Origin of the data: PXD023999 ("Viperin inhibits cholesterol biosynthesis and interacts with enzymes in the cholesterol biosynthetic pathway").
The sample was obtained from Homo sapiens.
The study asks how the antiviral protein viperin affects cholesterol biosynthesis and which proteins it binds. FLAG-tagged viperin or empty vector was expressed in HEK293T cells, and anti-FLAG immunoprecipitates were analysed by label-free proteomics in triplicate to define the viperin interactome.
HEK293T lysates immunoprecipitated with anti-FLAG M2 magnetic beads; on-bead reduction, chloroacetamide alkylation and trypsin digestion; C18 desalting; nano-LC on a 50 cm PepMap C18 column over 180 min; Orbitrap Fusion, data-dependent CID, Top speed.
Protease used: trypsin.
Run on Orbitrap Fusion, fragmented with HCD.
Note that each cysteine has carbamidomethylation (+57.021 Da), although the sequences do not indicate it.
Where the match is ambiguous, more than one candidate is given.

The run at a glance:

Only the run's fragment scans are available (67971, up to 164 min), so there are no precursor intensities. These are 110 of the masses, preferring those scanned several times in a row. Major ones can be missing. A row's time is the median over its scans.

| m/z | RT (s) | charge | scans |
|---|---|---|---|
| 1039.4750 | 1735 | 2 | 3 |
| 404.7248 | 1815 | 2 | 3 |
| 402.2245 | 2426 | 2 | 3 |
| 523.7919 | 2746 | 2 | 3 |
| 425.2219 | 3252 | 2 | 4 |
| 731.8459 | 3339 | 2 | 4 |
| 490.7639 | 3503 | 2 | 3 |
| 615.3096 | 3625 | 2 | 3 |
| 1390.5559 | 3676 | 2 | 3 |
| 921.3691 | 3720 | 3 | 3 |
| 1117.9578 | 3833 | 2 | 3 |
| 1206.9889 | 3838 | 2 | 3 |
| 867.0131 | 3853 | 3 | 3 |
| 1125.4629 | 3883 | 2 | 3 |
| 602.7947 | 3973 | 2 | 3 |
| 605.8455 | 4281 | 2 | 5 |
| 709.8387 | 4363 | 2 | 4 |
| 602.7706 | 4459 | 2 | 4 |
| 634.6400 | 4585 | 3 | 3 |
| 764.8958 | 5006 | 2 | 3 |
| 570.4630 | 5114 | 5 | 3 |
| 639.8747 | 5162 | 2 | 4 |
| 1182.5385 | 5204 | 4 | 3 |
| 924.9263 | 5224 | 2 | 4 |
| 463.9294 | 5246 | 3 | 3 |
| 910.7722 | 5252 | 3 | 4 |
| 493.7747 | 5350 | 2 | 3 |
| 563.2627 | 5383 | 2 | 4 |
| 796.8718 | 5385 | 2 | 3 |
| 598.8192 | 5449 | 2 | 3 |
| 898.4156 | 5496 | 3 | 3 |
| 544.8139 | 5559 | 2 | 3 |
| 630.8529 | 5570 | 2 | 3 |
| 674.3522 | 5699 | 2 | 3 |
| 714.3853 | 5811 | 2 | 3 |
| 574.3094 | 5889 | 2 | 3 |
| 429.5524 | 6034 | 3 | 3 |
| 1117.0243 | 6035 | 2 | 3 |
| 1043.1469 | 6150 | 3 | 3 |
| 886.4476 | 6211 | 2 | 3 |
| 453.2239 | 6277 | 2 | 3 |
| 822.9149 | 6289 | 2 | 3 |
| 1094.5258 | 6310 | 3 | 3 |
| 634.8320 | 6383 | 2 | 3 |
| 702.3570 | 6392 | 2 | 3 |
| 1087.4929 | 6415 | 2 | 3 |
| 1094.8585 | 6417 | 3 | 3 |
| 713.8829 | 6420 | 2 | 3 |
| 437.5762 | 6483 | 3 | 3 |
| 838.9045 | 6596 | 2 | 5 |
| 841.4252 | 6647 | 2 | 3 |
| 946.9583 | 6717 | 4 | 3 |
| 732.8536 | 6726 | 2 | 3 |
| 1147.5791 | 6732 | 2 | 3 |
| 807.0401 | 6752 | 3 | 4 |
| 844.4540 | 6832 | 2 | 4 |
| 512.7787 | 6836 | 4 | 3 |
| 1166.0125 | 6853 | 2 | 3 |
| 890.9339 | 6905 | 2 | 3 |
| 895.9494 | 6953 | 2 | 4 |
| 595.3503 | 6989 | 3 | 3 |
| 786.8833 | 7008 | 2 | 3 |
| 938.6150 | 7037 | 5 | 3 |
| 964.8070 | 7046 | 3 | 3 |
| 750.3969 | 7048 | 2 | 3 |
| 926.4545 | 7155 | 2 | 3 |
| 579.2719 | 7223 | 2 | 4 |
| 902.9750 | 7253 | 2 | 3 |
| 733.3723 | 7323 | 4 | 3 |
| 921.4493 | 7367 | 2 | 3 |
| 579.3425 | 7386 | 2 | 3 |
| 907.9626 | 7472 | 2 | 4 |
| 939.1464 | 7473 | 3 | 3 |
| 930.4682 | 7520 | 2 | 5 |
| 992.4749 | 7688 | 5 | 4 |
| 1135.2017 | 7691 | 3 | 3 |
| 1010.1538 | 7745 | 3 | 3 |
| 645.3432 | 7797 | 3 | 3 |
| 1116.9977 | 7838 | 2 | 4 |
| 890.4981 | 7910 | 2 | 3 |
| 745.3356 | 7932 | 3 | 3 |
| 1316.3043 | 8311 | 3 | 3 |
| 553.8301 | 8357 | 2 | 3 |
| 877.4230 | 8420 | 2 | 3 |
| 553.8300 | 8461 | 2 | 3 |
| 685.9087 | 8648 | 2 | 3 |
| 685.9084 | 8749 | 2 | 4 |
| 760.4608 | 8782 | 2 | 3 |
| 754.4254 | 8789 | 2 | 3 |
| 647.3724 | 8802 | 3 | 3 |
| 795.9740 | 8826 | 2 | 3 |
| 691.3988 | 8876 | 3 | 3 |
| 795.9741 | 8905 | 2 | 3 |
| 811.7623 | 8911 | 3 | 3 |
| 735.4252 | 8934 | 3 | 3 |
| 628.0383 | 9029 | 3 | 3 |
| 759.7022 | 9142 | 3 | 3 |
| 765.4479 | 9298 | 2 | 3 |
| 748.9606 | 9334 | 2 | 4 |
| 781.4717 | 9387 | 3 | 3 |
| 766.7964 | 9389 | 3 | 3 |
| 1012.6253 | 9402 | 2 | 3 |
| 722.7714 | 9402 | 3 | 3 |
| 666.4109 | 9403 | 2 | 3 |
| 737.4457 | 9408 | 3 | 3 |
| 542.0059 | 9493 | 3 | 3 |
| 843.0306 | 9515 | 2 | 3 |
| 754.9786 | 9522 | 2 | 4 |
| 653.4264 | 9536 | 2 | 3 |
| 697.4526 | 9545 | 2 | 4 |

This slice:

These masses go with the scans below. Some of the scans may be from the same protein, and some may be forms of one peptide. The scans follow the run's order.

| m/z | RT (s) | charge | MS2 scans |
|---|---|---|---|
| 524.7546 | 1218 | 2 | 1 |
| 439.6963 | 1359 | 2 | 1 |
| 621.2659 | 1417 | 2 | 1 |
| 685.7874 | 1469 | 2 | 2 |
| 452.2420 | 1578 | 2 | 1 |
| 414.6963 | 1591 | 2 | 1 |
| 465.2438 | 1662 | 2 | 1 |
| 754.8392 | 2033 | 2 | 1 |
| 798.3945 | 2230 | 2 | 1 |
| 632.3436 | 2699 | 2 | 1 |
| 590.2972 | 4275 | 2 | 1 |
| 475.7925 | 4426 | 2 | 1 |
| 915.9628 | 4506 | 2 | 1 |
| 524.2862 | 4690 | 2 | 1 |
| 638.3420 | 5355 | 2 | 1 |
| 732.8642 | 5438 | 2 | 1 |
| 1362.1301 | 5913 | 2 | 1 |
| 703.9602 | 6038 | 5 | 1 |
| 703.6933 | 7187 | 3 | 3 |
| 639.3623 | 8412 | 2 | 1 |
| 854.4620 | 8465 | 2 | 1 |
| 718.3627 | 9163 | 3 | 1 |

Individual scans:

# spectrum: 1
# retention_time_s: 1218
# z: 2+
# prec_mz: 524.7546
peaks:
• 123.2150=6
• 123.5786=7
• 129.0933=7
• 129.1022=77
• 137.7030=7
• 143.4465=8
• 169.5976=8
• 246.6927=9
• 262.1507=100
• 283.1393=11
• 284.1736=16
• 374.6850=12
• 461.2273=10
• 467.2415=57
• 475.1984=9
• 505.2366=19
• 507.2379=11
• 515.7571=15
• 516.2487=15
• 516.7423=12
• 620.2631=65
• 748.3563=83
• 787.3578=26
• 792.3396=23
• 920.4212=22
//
Assignment: DGKKDQDSR, very strong, 99%
Source protein: Eukaryotic translation initiation factor 4B (EIF4B, P23588)
What each peak is: 262.1507 is y2, 505.2366 is y4, 620.2631 is y5, 748.3563 is y6, 374.6850 is y6 2+, 467.2415 is y8 2+, 787.3578 is b7, 283.1393 is b3-H2O

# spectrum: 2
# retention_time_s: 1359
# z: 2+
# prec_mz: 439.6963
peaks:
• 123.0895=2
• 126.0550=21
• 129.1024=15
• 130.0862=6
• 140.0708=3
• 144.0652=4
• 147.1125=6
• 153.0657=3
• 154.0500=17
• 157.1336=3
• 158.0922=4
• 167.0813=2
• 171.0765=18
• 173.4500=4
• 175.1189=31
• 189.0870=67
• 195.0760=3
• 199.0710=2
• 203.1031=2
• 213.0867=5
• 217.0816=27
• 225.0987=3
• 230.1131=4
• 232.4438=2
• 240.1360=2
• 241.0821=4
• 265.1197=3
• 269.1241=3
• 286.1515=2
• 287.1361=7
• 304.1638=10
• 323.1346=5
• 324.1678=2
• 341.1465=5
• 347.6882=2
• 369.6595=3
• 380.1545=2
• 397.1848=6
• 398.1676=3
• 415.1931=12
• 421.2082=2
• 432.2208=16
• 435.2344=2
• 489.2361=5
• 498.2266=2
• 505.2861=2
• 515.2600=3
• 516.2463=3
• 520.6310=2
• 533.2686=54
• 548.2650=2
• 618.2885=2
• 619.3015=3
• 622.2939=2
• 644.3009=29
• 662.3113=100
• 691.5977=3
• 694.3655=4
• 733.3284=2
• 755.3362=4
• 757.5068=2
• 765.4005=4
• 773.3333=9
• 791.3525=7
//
Assignment: SEETQER, very strong, 99%
Source protein: Eukaryotic translation initiation factor 4B (EIF4B, P23588)
What each peak is: 175.1189 is y1, 304.1638 is y2, 432.2208 is y3, 533.2686 is y4, 662.3113 is y5, 791.3525 is y6, 217.0816 is b2, 158.0922 is y1-NH3, 286.1515 is y2-H2O, 287.1361 is y2-NH3, 415.1931 is y3-NH3, 515.2600 is y4-H2O, 516.2463 is y4-NH3, 644.3009 is y5-H2O, 199.0710 is b2-H2O, 189.0870 is a2, 230.1131 is internal TQ

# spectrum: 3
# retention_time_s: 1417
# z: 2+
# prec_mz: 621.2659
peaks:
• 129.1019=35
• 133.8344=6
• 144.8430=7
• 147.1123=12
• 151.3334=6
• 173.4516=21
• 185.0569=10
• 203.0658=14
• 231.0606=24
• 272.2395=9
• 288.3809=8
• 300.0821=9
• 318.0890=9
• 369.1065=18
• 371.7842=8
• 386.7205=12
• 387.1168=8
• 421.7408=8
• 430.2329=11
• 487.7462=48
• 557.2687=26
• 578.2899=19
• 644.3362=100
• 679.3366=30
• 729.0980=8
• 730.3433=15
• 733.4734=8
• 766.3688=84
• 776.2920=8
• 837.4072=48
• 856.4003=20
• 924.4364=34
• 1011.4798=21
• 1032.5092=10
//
Assignment: DDSSASTSQSTR, very strong, 99%
Source protein: Eukaryotic translation initiation factor 4B (EIF4B, P23588)
What each peak is: 578.2899 is y5, 679.3366 is y6, 766.3688 is y7, 837.4072 is y8, 924.4364 is y9, 1011.4798 is y10, 231.0606 is b2, 318.0890 is b3, 300.0821 is b3-H2O, 387.1168 is b4-H2O, 203.0658 is a2

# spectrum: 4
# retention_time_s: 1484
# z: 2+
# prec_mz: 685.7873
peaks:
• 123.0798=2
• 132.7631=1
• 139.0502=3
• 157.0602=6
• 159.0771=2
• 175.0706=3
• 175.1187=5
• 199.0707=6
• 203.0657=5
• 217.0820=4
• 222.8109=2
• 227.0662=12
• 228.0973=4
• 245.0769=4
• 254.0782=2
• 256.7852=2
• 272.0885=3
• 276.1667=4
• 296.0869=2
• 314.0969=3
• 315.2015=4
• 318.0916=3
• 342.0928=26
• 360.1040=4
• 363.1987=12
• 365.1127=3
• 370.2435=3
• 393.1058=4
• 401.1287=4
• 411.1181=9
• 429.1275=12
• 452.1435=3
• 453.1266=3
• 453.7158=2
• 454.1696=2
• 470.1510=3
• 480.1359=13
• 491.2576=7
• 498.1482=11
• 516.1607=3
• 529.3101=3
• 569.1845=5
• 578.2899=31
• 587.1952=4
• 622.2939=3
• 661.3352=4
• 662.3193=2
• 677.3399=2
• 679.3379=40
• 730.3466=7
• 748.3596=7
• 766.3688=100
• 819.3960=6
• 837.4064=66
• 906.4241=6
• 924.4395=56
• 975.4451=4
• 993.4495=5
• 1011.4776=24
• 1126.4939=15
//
Relative to scan 3, this peptide measures about 129.04 Da heavier. Shared peaks include scan 3's y5, y6, y7, y8, y9 and y10. Moved by the same mass: scan 3's b2 to 360.1040 (b3 here).
Assignment: EDDSSASTSQSTR, very strong, 99%
Source protein: Eukaryotic translation initiation factor 4B (EIF4B, P23588)
What each peak is: 175.1187 is y1, 276.1667 is y2, 363.1987 is y3, 491.2576 is y4, 578.2899 is y5, 679.3379 is y6, 766.3688 is y7, 837.4064 is y8, 924.4395 is y9, 1011.4776 is y10, 1126.4939 is y11, 245.0769 is b2, 360.1040 is b3, 748.3596 is y7-H2O, 819.3960 is y8-H2O, 906.4241 is y9-H2O, 453.7158 is y9-H2O 2+, 227.0662 is b2-H2O, 342.0928 is b3-H2O, 429.1275 is b4-H2O, 516.1607 is b5-H2O, 587.1952 is b6-H2O, 217.0820 is a2, 157.0602 is internal SS-H2O, 159.0771 is internal SA, 175.0706 is internal SS, 203.0657 is internal DS, 318.0916 is internal DDS

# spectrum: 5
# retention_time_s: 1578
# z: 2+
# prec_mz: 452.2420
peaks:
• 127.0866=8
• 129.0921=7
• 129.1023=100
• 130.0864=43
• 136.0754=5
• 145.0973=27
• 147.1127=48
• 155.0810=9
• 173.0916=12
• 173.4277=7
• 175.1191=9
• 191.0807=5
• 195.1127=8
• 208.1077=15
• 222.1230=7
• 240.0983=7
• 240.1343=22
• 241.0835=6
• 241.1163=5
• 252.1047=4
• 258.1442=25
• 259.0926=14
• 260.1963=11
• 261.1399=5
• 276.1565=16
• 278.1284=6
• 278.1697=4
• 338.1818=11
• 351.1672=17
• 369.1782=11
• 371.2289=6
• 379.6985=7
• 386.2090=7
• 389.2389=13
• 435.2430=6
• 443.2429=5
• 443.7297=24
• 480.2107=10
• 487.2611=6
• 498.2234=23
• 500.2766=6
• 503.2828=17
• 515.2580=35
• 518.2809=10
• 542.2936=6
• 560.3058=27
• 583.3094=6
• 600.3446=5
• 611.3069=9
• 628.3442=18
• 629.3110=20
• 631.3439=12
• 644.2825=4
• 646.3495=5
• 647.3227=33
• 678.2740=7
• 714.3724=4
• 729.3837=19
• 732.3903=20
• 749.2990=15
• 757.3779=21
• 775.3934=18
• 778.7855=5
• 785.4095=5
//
Assignment: KEQEELK, very strong, 99%
Source protein: U2 snRNP-associated SURP motif-containing protein (U2SURP, O15042)
What each peak is: 147.1127 is y1, 260.1963 is y2, 389.2389 is y3, 518.2809 is y4, 646.3495 is y5, 775.3934 is y6, 258.1442 is b2, 386.2090 is b3, 644.2825 is b5, 757.3779 is b6, 129.1023 is y1-H2O, 130.0864 is y1-NH3, 371.2289 is y3-H2O, 500.2766 is y4-H2O, 629.3110 is y5-NH3, 240.1343 is b2-H2O, 241.1163 is b2-NH3, 369.1782 is b3-NH3, 498.2234 is b4-NH3, 443.2429 is prec-H2O 2+, 443.7297 is prec-NH3 2+

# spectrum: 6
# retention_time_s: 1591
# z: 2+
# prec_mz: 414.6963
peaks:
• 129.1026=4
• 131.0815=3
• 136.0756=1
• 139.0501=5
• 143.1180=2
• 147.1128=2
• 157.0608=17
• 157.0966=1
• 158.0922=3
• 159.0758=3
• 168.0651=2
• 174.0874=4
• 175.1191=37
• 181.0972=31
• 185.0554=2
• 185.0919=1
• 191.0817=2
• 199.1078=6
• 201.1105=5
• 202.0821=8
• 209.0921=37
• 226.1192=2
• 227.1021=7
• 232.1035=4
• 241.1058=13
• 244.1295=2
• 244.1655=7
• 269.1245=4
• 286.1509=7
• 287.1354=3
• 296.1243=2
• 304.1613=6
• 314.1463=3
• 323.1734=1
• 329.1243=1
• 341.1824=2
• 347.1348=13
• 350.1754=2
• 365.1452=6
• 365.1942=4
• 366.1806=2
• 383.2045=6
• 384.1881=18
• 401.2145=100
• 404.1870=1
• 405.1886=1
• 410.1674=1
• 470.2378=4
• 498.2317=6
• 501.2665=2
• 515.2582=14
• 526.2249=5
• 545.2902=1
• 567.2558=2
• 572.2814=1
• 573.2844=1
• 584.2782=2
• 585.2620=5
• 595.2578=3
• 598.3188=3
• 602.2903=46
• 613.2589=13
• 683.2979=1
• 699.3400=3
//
Assignment: EPSNPER, very strong, 99%
Source protein: Eukaryotic translation initiation factor 4B (EIF4B, P23588)
What each peak is: 175.1191 is y1, 304.1613 is y2, 401.2145 is y3, 515.2582 is y4, 602.2903 is y5, 699.3400 is y6, 350.1754 is y6 2+, 227.1021 is b2, 158.0922 is y1-NH3, 286.1509 is y2-H2O, 287.1354 is y2-NH3, 383.2045 is y3-H2O, 384.1881 is y3-NH3, 498.2317 is y4-NH3, 584.2782 is y5-H2O, 585.2620 is y5-NH3, 209.0921 is b2-H2O, 296.1243 is b3-H2O, 410.1674 is b4-H2O, 199.1078 is a2, 157.0966 is internal PS-CO, 174.0874 is internal SN-CO, 185.0919 is internal PS, 202.0821 is internal SN

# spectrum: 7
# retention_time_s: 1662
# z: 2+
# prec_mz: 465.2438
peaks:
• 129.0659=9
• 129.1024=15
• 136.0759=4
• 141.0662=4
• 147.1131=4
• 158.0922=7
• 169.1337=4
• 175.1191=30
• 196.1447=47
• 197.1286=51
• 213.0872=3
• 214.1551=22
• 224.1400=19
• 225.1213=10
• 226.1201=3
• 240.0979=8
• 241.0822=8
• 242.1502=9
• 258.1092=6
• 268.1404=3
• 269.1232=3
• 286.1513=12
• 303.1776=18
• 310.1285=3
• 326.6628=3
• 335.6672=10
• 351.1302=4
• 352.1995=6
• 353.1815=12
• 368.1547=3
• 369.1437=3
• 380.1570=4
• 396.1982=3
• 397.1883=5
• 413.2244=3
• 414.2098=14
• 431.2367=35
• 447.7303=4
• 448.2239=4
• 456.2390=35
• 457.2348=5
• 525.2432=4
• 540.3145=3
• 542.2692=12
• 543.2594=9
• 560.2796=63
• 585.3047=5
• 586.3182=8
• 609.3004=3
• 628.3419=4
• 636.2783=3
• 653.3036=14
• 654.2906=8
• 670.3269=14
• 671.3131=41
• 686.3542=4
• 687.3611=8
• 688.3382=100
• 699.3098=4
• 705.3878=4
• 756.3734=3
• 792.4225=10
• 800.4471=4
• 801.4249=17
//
Assignment: QLQEQQR, very strong, 99%
Source protein: Protein enabled homolog (ENAH, Q8N8S7)
What each peak is: 175.1191 is y1, 303.1776 is y2, 431.2367 is y3, 560.2796 is y4, 688.3382 is y5, 801.4249 is y6, 242.1502 is b2, 158.0922 is y1-NH3, 286.1513 is y2-NH3, 413.2244 is y3-H2O, 414.2098 is y3-NH3, 542.2692 is y4-H2O, 670.3269 is y5-H2O, 671.3131 is y5-NH3, 335.6672 is y5-H2O 2+, 224.1400 is b2-H2O, 225.1213 is b2-NH3, 352.1995 is b3-H2O, 353.1815 is b3-NH3, 609.3004 is b5-H2O, 214.1551 is a2, 456.2390 is prec-H2O 2+, 240.0979 is internal QE-H2O, 258.1092 is internal QE

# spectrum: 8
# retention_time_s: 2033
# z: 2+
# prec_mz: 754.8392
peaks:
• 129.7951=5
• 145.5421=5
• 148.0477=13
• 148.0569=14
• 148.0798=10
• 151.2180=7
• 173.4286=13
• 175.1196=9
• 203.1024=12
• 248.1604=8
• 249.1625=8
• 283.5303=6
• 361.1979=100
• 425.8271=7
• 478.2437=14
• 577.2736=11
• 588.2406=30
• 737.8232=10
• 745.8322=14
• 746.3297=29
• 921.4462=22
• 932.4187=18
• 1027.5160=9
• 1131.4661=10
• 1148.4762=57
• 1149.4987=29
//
Assignment: NRDSDKTDTDWR, strong, 90%
Source protein: Eukaryotic translation initiation factor 4B (EIF4B, P23588)
What each peak is: 175.1196 is y1, 361.1979 is y2, 577.2736 is y4, 921.4462 is y7, 588.2406 is b5, 932.4187 is b8, 1148.4762 is b10, 1131.4661 is b10-NH3, 745.8322 is prec-H2O 2+, 746.3297 is prec-NH3 2+

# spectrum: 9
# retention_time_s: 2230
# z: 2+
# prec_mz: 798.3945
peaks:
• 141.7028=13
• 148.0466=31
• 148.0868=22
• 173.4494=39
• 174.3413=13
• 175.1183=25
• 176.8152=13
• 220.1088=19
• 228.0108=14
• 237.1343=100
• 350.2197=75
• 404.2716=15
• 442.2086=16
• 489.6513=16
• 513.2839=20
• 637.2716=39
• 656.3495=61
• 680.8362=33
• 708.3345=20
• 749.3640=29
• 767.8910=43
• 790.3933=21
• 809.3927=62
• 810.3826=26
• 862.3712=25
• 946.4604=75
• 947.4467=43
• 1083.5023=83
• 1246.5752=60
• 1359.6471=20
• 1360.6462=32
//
Assignment: VHIYHHTGNNTFR, very strong, 99%
Source protein: Protein enabled homolog (ENAH, Q8N8S7)
What each peak is: 175.1183 is y1, 708.3345 is y6, 809.3927 is y7, 946.4604 is y8, 1083.5023 is y9, 1246.5752 is y10, 1359.6471 is y11, 237.1343 is b2, 350.2197 is b3, 513.2839 is b4, 1360.6462 is y11 M+1

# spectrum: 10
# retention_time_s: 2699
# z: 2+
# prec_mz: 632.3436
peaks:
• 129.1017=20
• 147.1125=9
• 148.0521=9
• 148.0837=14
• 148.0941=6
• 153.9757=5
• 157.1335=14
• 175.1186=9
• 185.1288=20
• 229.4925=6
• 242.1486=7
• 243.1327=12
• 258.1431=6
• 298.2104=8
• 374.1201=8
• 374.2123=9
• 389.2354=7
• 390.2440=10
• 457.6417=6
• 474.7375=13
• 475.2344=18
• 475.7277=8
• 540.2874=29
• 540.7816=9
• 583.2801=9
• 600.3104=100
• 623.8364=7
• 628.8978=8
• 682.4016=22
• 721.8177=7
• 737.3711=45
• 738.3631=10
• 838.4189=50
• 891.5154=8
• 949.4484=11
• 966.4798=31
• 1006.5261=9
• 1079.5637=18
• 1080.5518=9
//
Assignment: ALLQTHPEAQR, very strong, 99%
Source protein: FLYWCH family member 2 (FLYWCH2, Q96CP2)
What each peak is: 175.1186 is y1, 374.2123 is y3, 600.3104 is y5, 737.3711 is y6, 838.4189 is y7, 966.4798 is y8, 1079.5637 is y9, 540.2874 is y9 2+, 185.1288 is b2, 298.2104 is b3, 583.2801 is y5-NH3, 949.4484 is y8-NH3, 474.7375 is y8-H2O 2+, 475.2344 is y8-NH3 2+, 157.1335 is a2, 623.8364 is prec-NH3 2+, 242.1486 is internal LQ

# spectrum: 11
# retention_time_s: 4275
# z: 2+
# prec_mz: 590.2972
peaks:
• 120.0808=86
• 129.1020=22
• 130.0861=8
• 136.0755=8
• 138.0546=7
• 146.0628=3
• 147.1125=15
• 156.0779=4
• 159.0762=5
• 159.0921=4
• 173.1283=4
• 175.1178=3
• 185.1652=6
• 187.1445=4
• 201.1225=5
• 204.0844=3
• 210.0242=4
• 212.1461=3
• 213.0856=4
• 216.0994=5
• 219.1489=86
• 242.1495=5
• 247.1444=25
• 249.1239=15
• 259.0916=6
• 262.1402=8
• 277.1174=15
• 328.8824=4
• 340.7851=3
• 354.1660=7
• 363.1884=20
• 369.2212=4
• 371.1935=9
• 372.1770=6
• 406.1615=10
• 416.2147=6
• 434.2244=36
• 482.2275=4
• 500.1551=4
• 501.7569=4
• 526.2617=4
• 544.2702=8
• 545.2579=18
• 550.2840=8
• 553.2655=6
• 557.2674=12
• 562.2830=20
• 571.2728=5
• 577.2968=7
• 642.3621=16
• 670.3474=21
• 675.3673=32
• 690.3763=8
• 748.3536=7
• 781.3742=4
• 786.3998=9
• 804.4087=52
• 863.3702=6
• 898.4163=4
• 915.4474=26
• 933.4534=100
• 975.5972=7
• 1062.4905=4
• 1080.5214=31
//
Assignment: VFEELQATDK, very strong, 99%
Source protein: Nuclear pore complex protein Nup107 (NUP107, P57740)
What each peak is: 147.1125 is y1, 262.1402 is y2, 363.1884 is y3, 434.2244 is y4, 562.2830 is y5, 675.3673 is y6, 804.4087 is y7, 933.4534 is y8, 1080.5214 is y9, 247.1444 is b2, 129.1020 is y1-H2O, 130.0861 is y1-NH3, 416.2147 is y4-H2O, 544.2702 is y5-H2O, 545.2579 is y5-NH3, 786.3998 is y7-H2O, 915.4474 is y8-H2O, 219.1489 is a2, 242.1495 is internal LQ, 249.1239 is internal FE-CO, 259.0916 is internal EE, 277.1174 is internal FE, 354.1660 is internal EEL-H2O, 371.1935 is internal ELQ, 372.1770 is internal EEL, 406.1615 is internal FEE, 120.0808 is imm F

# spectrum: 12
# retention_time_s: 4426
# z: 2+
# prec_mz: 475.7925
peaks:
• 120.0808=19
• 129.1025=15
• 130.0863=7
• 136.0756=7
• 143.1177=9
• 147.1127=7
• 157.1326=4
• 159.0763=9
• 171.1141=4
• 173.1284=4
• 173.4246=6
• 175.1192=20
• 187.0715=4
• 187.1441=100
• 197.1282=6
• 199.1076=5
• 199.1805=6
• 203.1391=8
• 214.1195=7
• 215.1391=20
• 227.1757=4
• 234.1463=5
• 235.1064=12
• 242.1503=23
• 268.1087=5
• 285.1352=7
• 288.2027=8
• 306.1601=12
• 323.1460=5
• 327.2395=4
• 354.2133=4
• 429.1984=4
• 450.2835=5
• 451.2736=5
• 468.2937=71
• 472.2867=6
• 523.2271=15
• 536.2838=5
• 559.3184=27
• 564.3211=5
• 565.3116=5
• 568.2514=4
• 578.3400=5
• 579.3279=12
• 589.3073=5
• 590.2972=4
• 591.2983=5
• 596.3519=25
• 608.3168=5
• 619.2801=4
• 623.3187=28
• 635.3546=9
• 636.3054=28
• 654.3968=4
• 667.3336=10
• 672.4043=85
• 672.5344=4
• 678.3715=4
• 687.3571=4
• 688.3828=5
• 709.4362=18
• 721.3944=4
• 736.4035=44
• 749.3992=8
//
Assignment: AGLLQPPVR, very strong, 99%
Source protein: Cell division cycle and apoptosis regulator protein 1 (CCAR1, Q8IX12)
What each peak is: 175.1192 is y1, 468.2937 is y4, 596.3519 is y5, 709.4362 is y6, 242.1503 is b3, 354.2133 is y3-NH3, 450.2835 is y4-H2O, 579.3279 is y5-NH3

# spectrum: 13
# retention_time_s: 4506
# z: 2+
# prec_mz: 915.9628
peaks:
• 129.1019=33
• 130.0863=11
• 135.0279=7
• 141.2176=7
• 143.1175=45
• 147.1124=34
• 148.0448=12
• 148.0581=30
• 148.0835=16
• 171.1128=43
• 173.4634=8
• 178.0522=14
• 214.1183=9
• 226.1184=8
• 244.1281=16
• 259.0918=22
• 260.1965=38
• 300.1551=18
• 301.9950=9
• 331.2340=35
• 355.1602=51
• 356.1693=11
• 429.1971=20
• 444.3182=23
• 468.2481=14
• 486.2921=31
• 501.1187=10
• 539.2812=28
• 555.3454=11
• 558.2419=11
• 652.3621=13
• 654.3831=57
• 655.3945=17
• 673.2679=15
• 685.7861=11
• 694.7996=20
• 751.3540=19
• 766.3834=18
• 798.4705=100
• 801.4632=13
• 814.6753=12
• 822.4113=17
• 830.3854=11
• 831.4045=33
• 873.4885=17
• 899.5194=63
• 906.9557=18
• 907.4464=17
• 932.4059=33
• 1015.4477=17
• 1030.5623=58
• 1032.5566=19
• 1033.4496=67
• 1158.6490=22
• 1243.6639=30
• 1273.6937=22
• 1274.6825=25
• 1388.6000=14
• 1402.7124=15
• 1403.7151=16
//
Assignment: AVEEEDKMTPEQLAIK, very strong, 99%
Source protein: 26S proteasome non-ATPase regulatory subunit 14 (PSMD14, O00487)
What each peak is: 147.1124 is y1, 260.1965 is y2, 331.2340 is y3, 444.3182 is y4, 798.4705 is y7, 899.5194 is y8, 1030.5623 is y9, 1158.6490 is y10, 1402.7124 is y12, 766.3834 is y13 2+, 171.1128 is b2, 300.1551 is b3, 429.1971 is b4, 558.2419 is b5, 673.2679 is b6, 932.4059 is b8, 1033.4496 is b9, 129.1019 is y1-H2O, 130.0863 is y1-NH3, 555.3454 is y5-NH3, 1015.4477 is b9-H2O, 685.7861 is b12-NH3 2+, 143.1175 is a2, 906.9557 is prec-H2O 2+, 907.4464 is prec-NH3 2+, 244.1281 is internal DK, 259.0918 is internal EE, 355.1602 is internal PEQ, 468.2481 is internal PEQL, 539.2812 is internal PEQLA, 652.3621 is internal PEQLAI, 1403.7151 is y12 M+1

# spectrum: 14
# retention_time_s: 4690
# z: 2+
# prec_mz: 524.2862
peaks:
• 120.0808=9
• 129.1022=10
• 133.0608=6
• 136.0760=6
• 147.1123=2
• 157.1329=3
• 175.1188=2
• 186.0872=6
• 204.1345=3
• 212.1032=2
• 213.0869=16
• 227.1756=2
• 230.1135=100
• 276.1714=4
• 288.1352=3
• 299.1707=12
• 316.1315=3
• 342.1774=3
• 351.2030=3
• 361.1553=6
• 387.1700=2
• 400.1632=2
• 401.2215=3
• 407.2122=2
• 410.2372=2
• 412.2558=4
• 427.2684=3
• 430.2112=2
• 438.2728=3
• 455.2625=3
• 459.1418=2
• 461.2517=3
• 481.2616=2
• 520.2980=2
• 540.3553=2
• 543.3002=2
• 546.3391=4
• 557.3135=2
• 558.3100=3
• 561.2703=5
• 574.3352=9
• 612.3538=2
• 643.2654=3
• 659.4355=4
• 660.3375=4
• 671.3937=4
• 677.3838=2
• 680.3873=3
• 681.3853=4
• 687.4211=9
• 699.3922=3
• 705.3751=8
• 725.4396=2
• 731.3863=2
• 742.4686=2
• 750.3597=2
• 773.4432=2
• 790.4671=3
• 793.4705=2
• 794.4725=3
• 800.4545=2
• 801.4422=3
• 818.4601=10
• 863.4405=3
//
Assignment: FKGQILMPN, very strong, 99%
Source protein: Large ribosomal subunit protein eL32 (RPL32, P62910)
What each peak is: 133.0608 is y1, 230.1135 is y2, 361.1553 is y3, 276.1714 is b2, 461.2517 is b4, 574.3352 is b5, 687.4211 is b6, 818.4601 is b7, 212.1032 is y2-H2O, 213.0869 is y2-NH3, 557.3135 is b5-NH3, 800.4545 is b7-H2O, 801.4422 is b7-NH3, 401.2215 is b7-NH3 2+, 546.3391 is a5, 790.4671 is a7, 186.0872 is internal GQ, 227.1756 is internal IL, 299.1707 is internal GQI, 412.2558 is internal GQIL, 427.2684 is internal KGQI, 120.0808 is imm F

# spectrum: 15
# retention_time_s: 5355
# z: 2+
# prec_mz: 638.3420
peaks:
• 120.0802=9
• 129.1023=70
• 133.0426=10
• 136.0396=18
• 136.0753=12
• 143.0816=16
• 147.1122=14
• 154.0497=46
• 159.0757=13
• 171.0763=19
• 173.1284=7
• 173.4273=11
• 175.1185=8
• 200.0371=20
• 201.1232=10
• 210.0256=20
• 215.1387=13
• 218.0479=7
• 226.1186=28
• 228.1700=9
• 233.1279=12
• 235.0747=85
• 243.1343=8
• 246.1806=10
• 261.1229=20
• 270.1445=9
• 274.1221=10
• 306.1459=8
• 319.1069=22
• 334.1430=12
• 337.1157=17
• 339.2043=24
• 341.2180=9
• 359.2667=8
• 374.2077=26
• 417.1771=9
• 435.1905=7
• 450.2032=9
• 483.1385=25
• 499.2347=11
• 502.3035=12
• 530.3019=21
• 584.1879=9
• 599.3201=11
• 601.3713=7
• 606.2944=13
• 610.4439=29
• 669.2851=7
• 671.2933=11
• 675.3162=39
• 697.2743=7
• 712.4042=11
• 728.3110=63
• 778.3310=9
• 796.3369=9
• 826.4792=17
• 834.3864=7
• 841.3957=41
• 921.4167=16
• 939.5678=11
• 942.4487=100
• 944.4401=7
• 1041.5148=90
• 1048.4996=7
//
Assignment: VKPYLPQICGT, weak, 55%; alternatively none of these, weak, 45%
Source protein: Splicing factor 3B subunit 1 (SF3B1, O75533), if the peptide is right
What each peak is: 337.1157 is y3, 450.2032 is y4, 675.3162 is y6, 1048.4996 is y9, 228.1700 is b2, 601.3713 is b5, 826.4792 is b7, 939.5678 is b8, 159.0757 is y2-H2O, 319.1069 is y3-H2O, 133.0426 is imm C(cam), 136.0753 is imm Y

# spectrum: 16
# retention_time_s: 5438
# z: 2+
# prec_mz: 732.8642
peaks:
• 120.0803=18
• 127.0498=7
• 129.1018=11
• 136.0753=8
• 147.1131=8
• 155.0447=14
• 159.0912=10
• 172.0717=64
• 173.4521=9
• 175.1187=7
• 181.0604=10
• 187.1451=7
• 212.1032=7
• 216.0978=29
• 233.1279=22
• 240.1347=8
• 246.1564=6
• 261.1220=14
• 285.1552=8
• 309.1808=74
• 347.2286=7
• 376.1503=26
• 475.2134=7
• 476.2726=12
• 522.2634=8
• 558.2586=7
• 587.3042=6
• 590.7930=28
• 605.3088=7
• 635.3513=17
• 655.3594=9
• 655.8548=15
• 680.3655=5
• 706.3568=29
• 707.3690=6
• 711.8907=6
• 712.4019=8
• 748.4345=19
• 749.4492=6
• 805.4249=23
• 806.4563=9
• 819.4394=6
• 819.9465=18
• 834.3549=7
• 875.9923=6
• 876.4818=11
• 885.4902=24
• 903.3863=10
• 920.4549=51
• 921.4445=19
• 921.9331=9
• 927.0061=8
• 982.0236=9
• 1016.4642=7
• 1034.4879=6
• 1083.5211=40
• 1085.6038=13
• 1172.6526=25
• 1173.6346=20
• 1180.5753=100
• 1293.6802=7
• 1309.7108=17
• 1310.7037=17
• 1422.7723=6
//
Assignment: GNLPYDVTEESIK, very strong, 99%
Source protein: Eukaryotic translation initiation factor 4B (EIF4B, P23588)
What each peak is: 147.1131 is y1, 347.2286 is y3, 476.2726 is y4, 605.3088 is y5, 706.3568 is y6, 805.4249 is y7, 920.4549 is y8, 1083.5211 is y9, 1180.5753 is y10, 590.7930 is y10 2+, 172.0717 is b2, 285.1552 is b3, 129.1018 is y1-H2O, 587.3042 is y5-H2O, 155.0447 is b2-NH3, 376.1503 is internal PYD, 136.0753 is imm Y

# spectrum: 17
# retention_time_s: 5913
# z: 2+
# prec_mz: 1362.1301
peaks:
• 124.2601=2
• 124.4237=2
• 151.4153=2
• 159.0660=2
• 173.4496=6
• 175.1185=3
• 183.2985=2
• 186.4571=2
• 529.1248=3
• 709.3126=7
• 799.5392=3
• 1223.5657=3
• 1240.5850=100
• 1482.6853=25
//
Assignment: SIECYSINKNSWFFGPEMNSRR picked at isotope +1, weak, 60%; alternatively none of these, weak, 40%
Source protein: Kelch-like protein 8 (KLHL8, Q9P2G9), if the peptide is right
What each peak is: 175.1185 is y1, 1240.5850 is y10, 1482.6853 is b12, 1223.5657 is y10-NH3

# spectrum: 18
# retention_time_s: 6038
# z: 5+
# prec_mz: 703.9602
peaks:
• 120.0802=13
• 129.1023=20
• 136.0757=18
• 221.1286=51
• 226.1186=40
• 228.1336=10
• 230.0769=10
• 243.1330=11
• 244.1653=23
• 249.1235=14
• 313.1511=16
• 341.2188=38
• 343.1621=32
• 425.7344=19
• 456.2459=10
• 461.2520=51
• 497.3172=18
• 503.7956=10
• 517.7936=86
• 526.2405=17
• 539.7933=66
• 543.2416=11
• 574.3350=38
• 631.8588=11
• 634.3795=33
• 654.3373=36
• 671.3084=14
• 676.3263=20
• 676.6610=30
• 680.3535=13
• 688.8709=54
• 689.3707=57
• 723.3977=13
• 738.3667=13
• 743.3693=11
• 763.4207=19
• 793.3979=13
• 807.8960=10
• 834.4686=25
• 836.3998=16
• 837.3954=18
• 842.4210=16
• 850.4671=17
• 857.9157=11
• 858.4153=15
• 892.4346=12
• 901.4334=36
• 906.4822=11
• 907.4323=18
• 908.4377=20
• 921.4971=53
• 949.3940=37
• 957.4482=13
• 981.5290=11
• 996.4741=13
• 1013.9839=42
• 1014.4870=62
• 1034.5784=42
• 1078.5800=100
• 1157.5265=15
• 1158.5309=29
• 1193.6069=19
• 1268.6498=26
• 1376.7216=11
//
Assignment: KPGYHAPVALLNDIPQSTEQYDPFAEHRPPK, very strong, 99%
Source protein: Splicing factor 3B subunit 1 (SF3B1, O75533)
What each peak is: 244.1653 is y2, 341.2188 is y3, 497.3172 is y4, 634.3795 is y5, 763.4207 is y6, 981.5290 is y8, 1078.5800 is y9, 539.7933 is y9 2+, 1193.6069 is y10, 857.9157 is y14 2+, 901.4334 is y15 2+, 1013.9839 is y17 2+, 676.3263 is y17 3+, 654.3373 is b6, 425.7344 is b8 2+, 921.4971 is b9, 461.2520 is b9 2+, 1034.5784 is b10, 517.7936 is b10 2+, 574.3350 is b11 2+, 1376.7216 is b13, 688.8709 is b13 2+, 129.1023 is y1-H2O, 680.3535 is b13-NH3 2+, 226.1186 is internal PQ, 228.1336 is internal LN, 230.0769 is internal ND, 313.1511 is internal PQS, 343.1621 is internal LND, 456.2459 is internal LLND, 526.2405 is internal PGYHA, 543.2416 is internal PQSTE, 738.3667 is internal PFAEHR, 120.0802 is imm F, 136.0757 is imm Y, 676.6610 is y17 3+ M+1, 689.3707 is b13 2+ M+1, 858.4153 is y14 2+ M+1, 1014.4870 is y17 2+ M+1

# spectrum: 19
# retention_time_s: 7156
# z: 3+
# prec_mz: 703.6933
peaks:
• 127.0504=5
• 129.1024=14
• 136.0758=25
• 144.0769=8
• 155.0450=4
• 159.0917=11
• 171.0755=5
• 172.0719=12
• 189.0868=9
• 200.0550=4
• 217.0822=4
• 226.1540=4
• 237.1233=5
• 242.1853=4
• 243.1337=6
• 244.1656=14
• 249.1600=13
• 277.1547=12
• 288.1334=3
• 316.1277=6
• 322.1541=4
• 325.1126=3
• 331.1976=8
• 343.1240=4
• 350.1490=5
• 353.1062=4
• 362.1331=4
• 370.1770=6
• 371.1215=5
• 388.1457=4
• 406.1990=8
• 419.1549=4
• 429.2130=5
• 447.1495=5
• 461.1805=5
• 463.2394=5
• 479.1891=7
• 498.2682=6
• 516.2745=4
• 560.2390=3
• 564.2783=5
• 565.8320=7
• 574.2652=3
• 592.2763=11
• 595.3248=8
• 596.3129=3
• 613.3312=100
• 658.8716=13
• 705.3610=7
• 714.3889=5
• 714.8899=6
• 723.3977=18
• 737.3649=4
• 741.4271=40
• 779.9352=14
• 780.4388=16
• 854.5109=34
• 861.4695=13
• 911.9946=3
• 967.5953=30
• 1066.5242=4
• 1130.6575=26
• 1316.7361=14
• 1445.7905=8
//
Assignment: TLDSGTSEIVKSPRIECSK picked at isotope +2, very weak, 25%; alternatively MAFNGFASFTRHVRTHTK picked at isotope +1, very weak, 10%; alternatively none of these, moderate, 65%
The fragments do not clearly separate these candidates.
Source protein: ESF1 homolog (ESF1, Q9H501), if the peptide is right
What each peak is, taking the likeliest candidate: 1316.7361 is y11, 658.8716 is y11 2+, 1445.7905 is y12, 723.3977 is y12 2+, 129.1024 is y1-H2O, 714.3889 is y12-H2O 2+, 714.8899 is y12-NH3 2+

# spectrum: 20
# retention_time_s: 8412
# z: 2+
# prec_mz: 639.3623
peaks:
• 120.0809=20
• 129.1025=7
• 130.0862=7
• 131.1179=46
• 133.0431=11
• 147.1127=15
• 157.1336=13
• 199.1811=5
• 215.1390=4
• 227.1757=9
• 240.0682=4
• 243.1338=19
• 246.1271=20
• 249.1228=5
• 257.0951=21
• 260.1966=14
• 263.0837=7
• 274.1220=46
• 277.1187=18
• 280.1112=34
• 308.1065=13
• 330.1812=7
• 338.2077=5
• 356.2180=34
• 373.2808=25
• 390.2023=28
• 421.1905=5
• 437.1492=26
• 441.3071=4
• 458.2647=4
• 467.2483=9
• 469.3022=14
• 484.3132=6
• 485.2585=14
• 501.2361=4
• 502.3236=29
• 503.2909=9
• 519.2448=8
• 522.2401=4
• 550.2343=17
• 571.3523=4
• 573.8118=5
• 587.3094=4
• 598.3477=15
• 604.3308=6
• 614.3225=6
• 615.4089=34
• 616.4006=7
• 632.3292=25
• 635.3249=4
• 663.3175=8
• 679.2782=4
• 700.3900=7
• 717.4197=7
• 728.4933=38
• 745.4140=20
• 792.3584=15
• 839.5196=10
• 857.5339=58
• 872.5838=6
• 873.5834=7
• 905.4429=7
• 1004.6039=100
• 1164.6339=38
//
Assignment: ICFELLELLK, very strong, 99%
Source protein: Splicing factor 3B subunit 1 (SF3B1, O75533)
What each peak is: 147.1127 is y1, 260.1966 is y2, 373.2808 is y3, 502.3236 is y4, 615.4089 is y5, 728.4933 is y6, 857.5339 is y7, 1004.6039 is y8, 1164.6339 is y9, 274.1220 is b2, 421.1905 is b3, 550.2343 is b4, 663.3175 is b5, 905.4429 is b7, 129.1025 is y1-H2O, 130.0862 is y1-NH3, 484.3132 is y4-H2O, 839.5196 is y7-H2O, 573.8118 is y9-H2O 2+, 246.1271 is a2, 522.2401 is a4, 635.3249 is a5, 199.1811 is internal LL-CO, 215.1390 is internal EL-CO, 227.1757 is internal LL, 243.1338 is internal EL, 249.1228 is internal FE-CO, 277.1187 is internal FE, 280.1112 is internal CF-CO, 308.1065 is internal CF, 338.2077 is internal ELL-H2O, 356.2180 is internal ELL, 390.2023 is internal FEL, 437.1492 is internal CFE, 469.3022 is internal LLEL, 485.2585 is internal ELLE, 120.0809 is imm F, 133.0431 is imm C(cam)

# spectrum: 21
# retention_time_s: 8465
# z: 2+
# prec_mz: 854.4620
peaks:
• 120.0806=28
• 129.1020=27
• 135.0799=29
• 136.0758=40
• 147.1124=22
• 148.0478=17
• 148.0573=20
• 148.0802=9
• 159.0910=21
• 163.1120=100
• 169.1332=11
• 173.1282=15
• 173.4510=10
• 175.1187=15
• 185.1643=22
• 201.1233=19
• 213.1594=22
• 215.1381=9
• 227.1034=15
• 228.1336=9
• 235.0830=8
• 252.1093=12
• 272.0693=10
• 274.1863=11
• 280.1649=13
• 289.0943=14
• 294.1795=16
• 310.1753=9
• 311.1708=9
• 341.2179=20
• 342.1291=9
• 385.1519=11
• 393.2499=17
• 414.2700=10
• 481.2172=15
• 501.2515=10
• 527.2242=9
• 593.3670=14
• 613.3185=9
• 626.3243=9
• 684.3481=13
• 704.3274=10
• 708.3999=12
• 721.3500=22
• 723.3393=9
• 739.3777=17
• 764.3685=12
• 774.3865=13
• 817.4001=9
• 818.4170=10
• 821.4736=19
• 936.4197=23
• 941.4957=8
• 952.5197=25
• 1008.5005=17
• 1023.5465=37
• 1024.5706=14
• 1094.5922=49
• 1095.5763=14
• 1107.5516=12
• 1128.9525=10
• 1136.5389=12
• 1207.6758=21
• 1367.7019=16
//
Assignment: IVQCLAAMLDTVVFK, very strong, 99%
Source protein: 26S proteasome non-ATPase regulatory subunit 14 (PSMD14, O00487)
What each peak is: 147.1124 is y1, 294.1795 is y2, 393.2499 is y3, 593.3670 is y5, 708.3999 is y6, 821.4736 is y7, 952.5197 is y8, 1023.5465 is y9, 1094.5922 is y10, 1207.6758 is y11, 1367.7019 is y12, 684.3481 is y12 2+, 213.1594 is b2, 341.2179 is b3, 501.2515 is b4, 129.1020 is y1-H2O, 739.3777 is b7-NH3, 185.1643 is a2, 120.0806 is imm F

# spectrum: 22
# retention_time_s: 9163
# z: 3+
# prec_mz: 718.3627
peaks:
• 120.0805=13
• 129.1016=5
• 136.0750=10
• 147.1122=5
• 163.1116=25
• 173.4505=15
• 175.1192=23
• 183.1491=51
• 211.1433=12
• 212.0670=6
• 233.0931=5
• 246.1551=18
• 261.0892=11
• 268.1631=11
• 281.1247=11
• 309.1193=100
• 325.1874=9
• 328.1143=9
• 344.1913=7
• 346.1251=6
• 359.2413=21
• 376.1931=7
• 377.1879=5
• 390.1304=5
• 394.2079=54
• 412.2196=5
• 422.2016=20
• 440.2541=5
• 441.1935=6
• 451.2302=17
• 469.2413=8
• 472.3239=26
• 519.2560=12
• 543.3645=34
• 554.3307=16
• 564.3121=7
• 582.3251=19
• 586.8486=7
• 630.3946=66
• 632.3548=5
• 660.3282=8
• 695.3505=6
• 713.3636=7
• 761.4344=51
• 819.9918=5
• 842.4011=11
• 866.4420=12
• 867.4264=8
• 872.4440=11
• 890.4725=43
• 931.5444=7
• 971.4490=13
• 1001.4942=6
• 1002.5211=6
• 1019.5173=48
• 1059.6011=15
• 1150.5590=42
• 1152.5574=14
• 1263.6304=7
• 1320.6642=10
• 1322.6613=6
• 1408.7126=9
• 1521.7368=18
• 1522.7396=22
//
Assignment: GN[-17.0265]GPLPLGGSGLMEEMSALLAR, moderate, 70%; alternatively none of these, very weak, 30%
Source protein: Protein enabled homolog (ENAH, Q8N8S7), if the peptide is right
What each peak is: 175.1192 is y1, 246.1551 is y2, 359.2413 is y3, 472.3239 is y4, 543.3645 is y5, 630.3946 is y6, 761.4344 is y7, 890.4725 is y8, 1019.5173 is y9, 1150.5590 is y10, 1263.6304 is y11, 1320.6642 is y12, 1521.7368 is y15, 866.4420 is y17 2+, 212.0670 is b3, 309.1193 is b4, 422.2016 is b5, 519.2560 is b6, 695.3505 is y13-H2O 2+, 281.1247 is a4, 394.2079 is a5, 183.1491 is internal PL-CO, 211.1433 is internal PL, 233.0931 is internal ME-CO, 261.0892 is internal ME, 268.1631 is internal GPL, 325.1874 is internal PLGG, 390.1304 is internal MEE, 412.2196 is internal PLGGS, 469.2413 is internal PLGGSG, 1522.7396 is y15 M+1

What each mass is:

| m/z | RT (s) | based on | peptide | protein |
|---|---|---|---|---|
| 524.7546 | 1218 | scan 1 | DGKKDQDSR | EIF4B |
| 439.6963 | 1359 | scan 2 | SEETQER | EIF4B |
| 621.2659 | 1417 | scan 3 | DDSSASTSQSTR | EIF4B |
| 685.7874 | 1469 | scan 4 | EDDSSASTSQSTR | EIF4B |
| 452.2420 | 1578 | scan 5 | KEQEELK | U2SURP |
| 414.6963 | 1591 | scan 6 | EPSNPER | EIF4B |
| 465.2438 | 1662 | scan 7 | QLQEQQR | ENAH |
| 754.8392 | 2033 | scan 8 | NRDSDKTDTDWR | EIF4B |
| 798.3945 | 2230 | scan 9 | VHIYHHTGNNTFR | ENAH |
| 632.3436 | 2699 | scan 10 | ALLQTHPEAQR | FLYWCH2 |
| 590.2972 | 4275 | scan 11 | VFEELQATDK | NUP107 |
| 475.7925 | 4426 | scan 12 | AGLLQPPVR | CCAR1 |
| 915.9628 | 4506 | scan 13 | AVEEEDKMTPEQLAIK | PSMD14 |
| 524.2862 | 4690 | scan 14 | FKGQILMPN | RPL32 |
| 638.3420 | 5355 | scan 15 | VKPYLPQICGT (uncertain) | SF3B1, if the peptide is right |
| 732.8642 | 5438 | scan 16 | GNLPYDVTEESIK | EIF4B |
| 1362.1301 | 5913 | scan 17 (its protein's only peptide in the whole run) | SIECYSINKNSWFFGPEMNSRR picked at isotope +1 (uncertain) | KLHL8, if the peptide is right (rests on one peptide) |
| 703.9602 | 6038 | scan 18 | KPGYHAPVALLNDIPQSTEQYDPFAEHRPPK | SF3B1 |
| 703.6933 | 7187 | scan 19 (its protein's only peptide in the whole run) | TLDSGTSEIVKSPRIECSK picked at isotope +2 (only a guess) | ESF1, if the peptide is right (rests on one peptide) |
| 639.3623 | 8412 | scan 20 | ICFELLELLK | SF3B1 |
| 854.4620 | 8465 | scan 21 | IVQCLAAMLDTVVFK | PSMD14 |
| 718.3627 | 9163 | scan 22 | GN[-17.0265]GPLPLGGSGLMEEMSALLAR (uncertain) | ENAH, if the peptide is right |

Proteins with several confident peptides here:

- Scans 1, 2, 3, 4, 6, 8 and 16: 7 peptides of Eukaryotic translation initiation factor 4B (EIF4B, P23588). These scans cover residues 101-113, 129-135, 189-200, 344-356, 409-415 and 563-571 of its 611 residues.
- Scans 7 and 9: 2 peptides of Protein enabled homolog (ENAH, Q8N8S7). These scans cover residues 35-47 and 146-152 of its 591 residues. Scan 22 may belong here too.
- Scans 13 and 21: 2 peptides of 26S proteasome non-ATPase regulatory subunit 14 (PSMD14, O00487). These scans cover residues 258-273 and 296-310 of its 310 residues.
- Scans 18 and 20: 2 peptides of Splicing factor 3B subunit 1 (SF3B1, O75533). These scans cover residues 81-111 and 1058-1067 of its 1304 residues. Scan 15 may belong here too.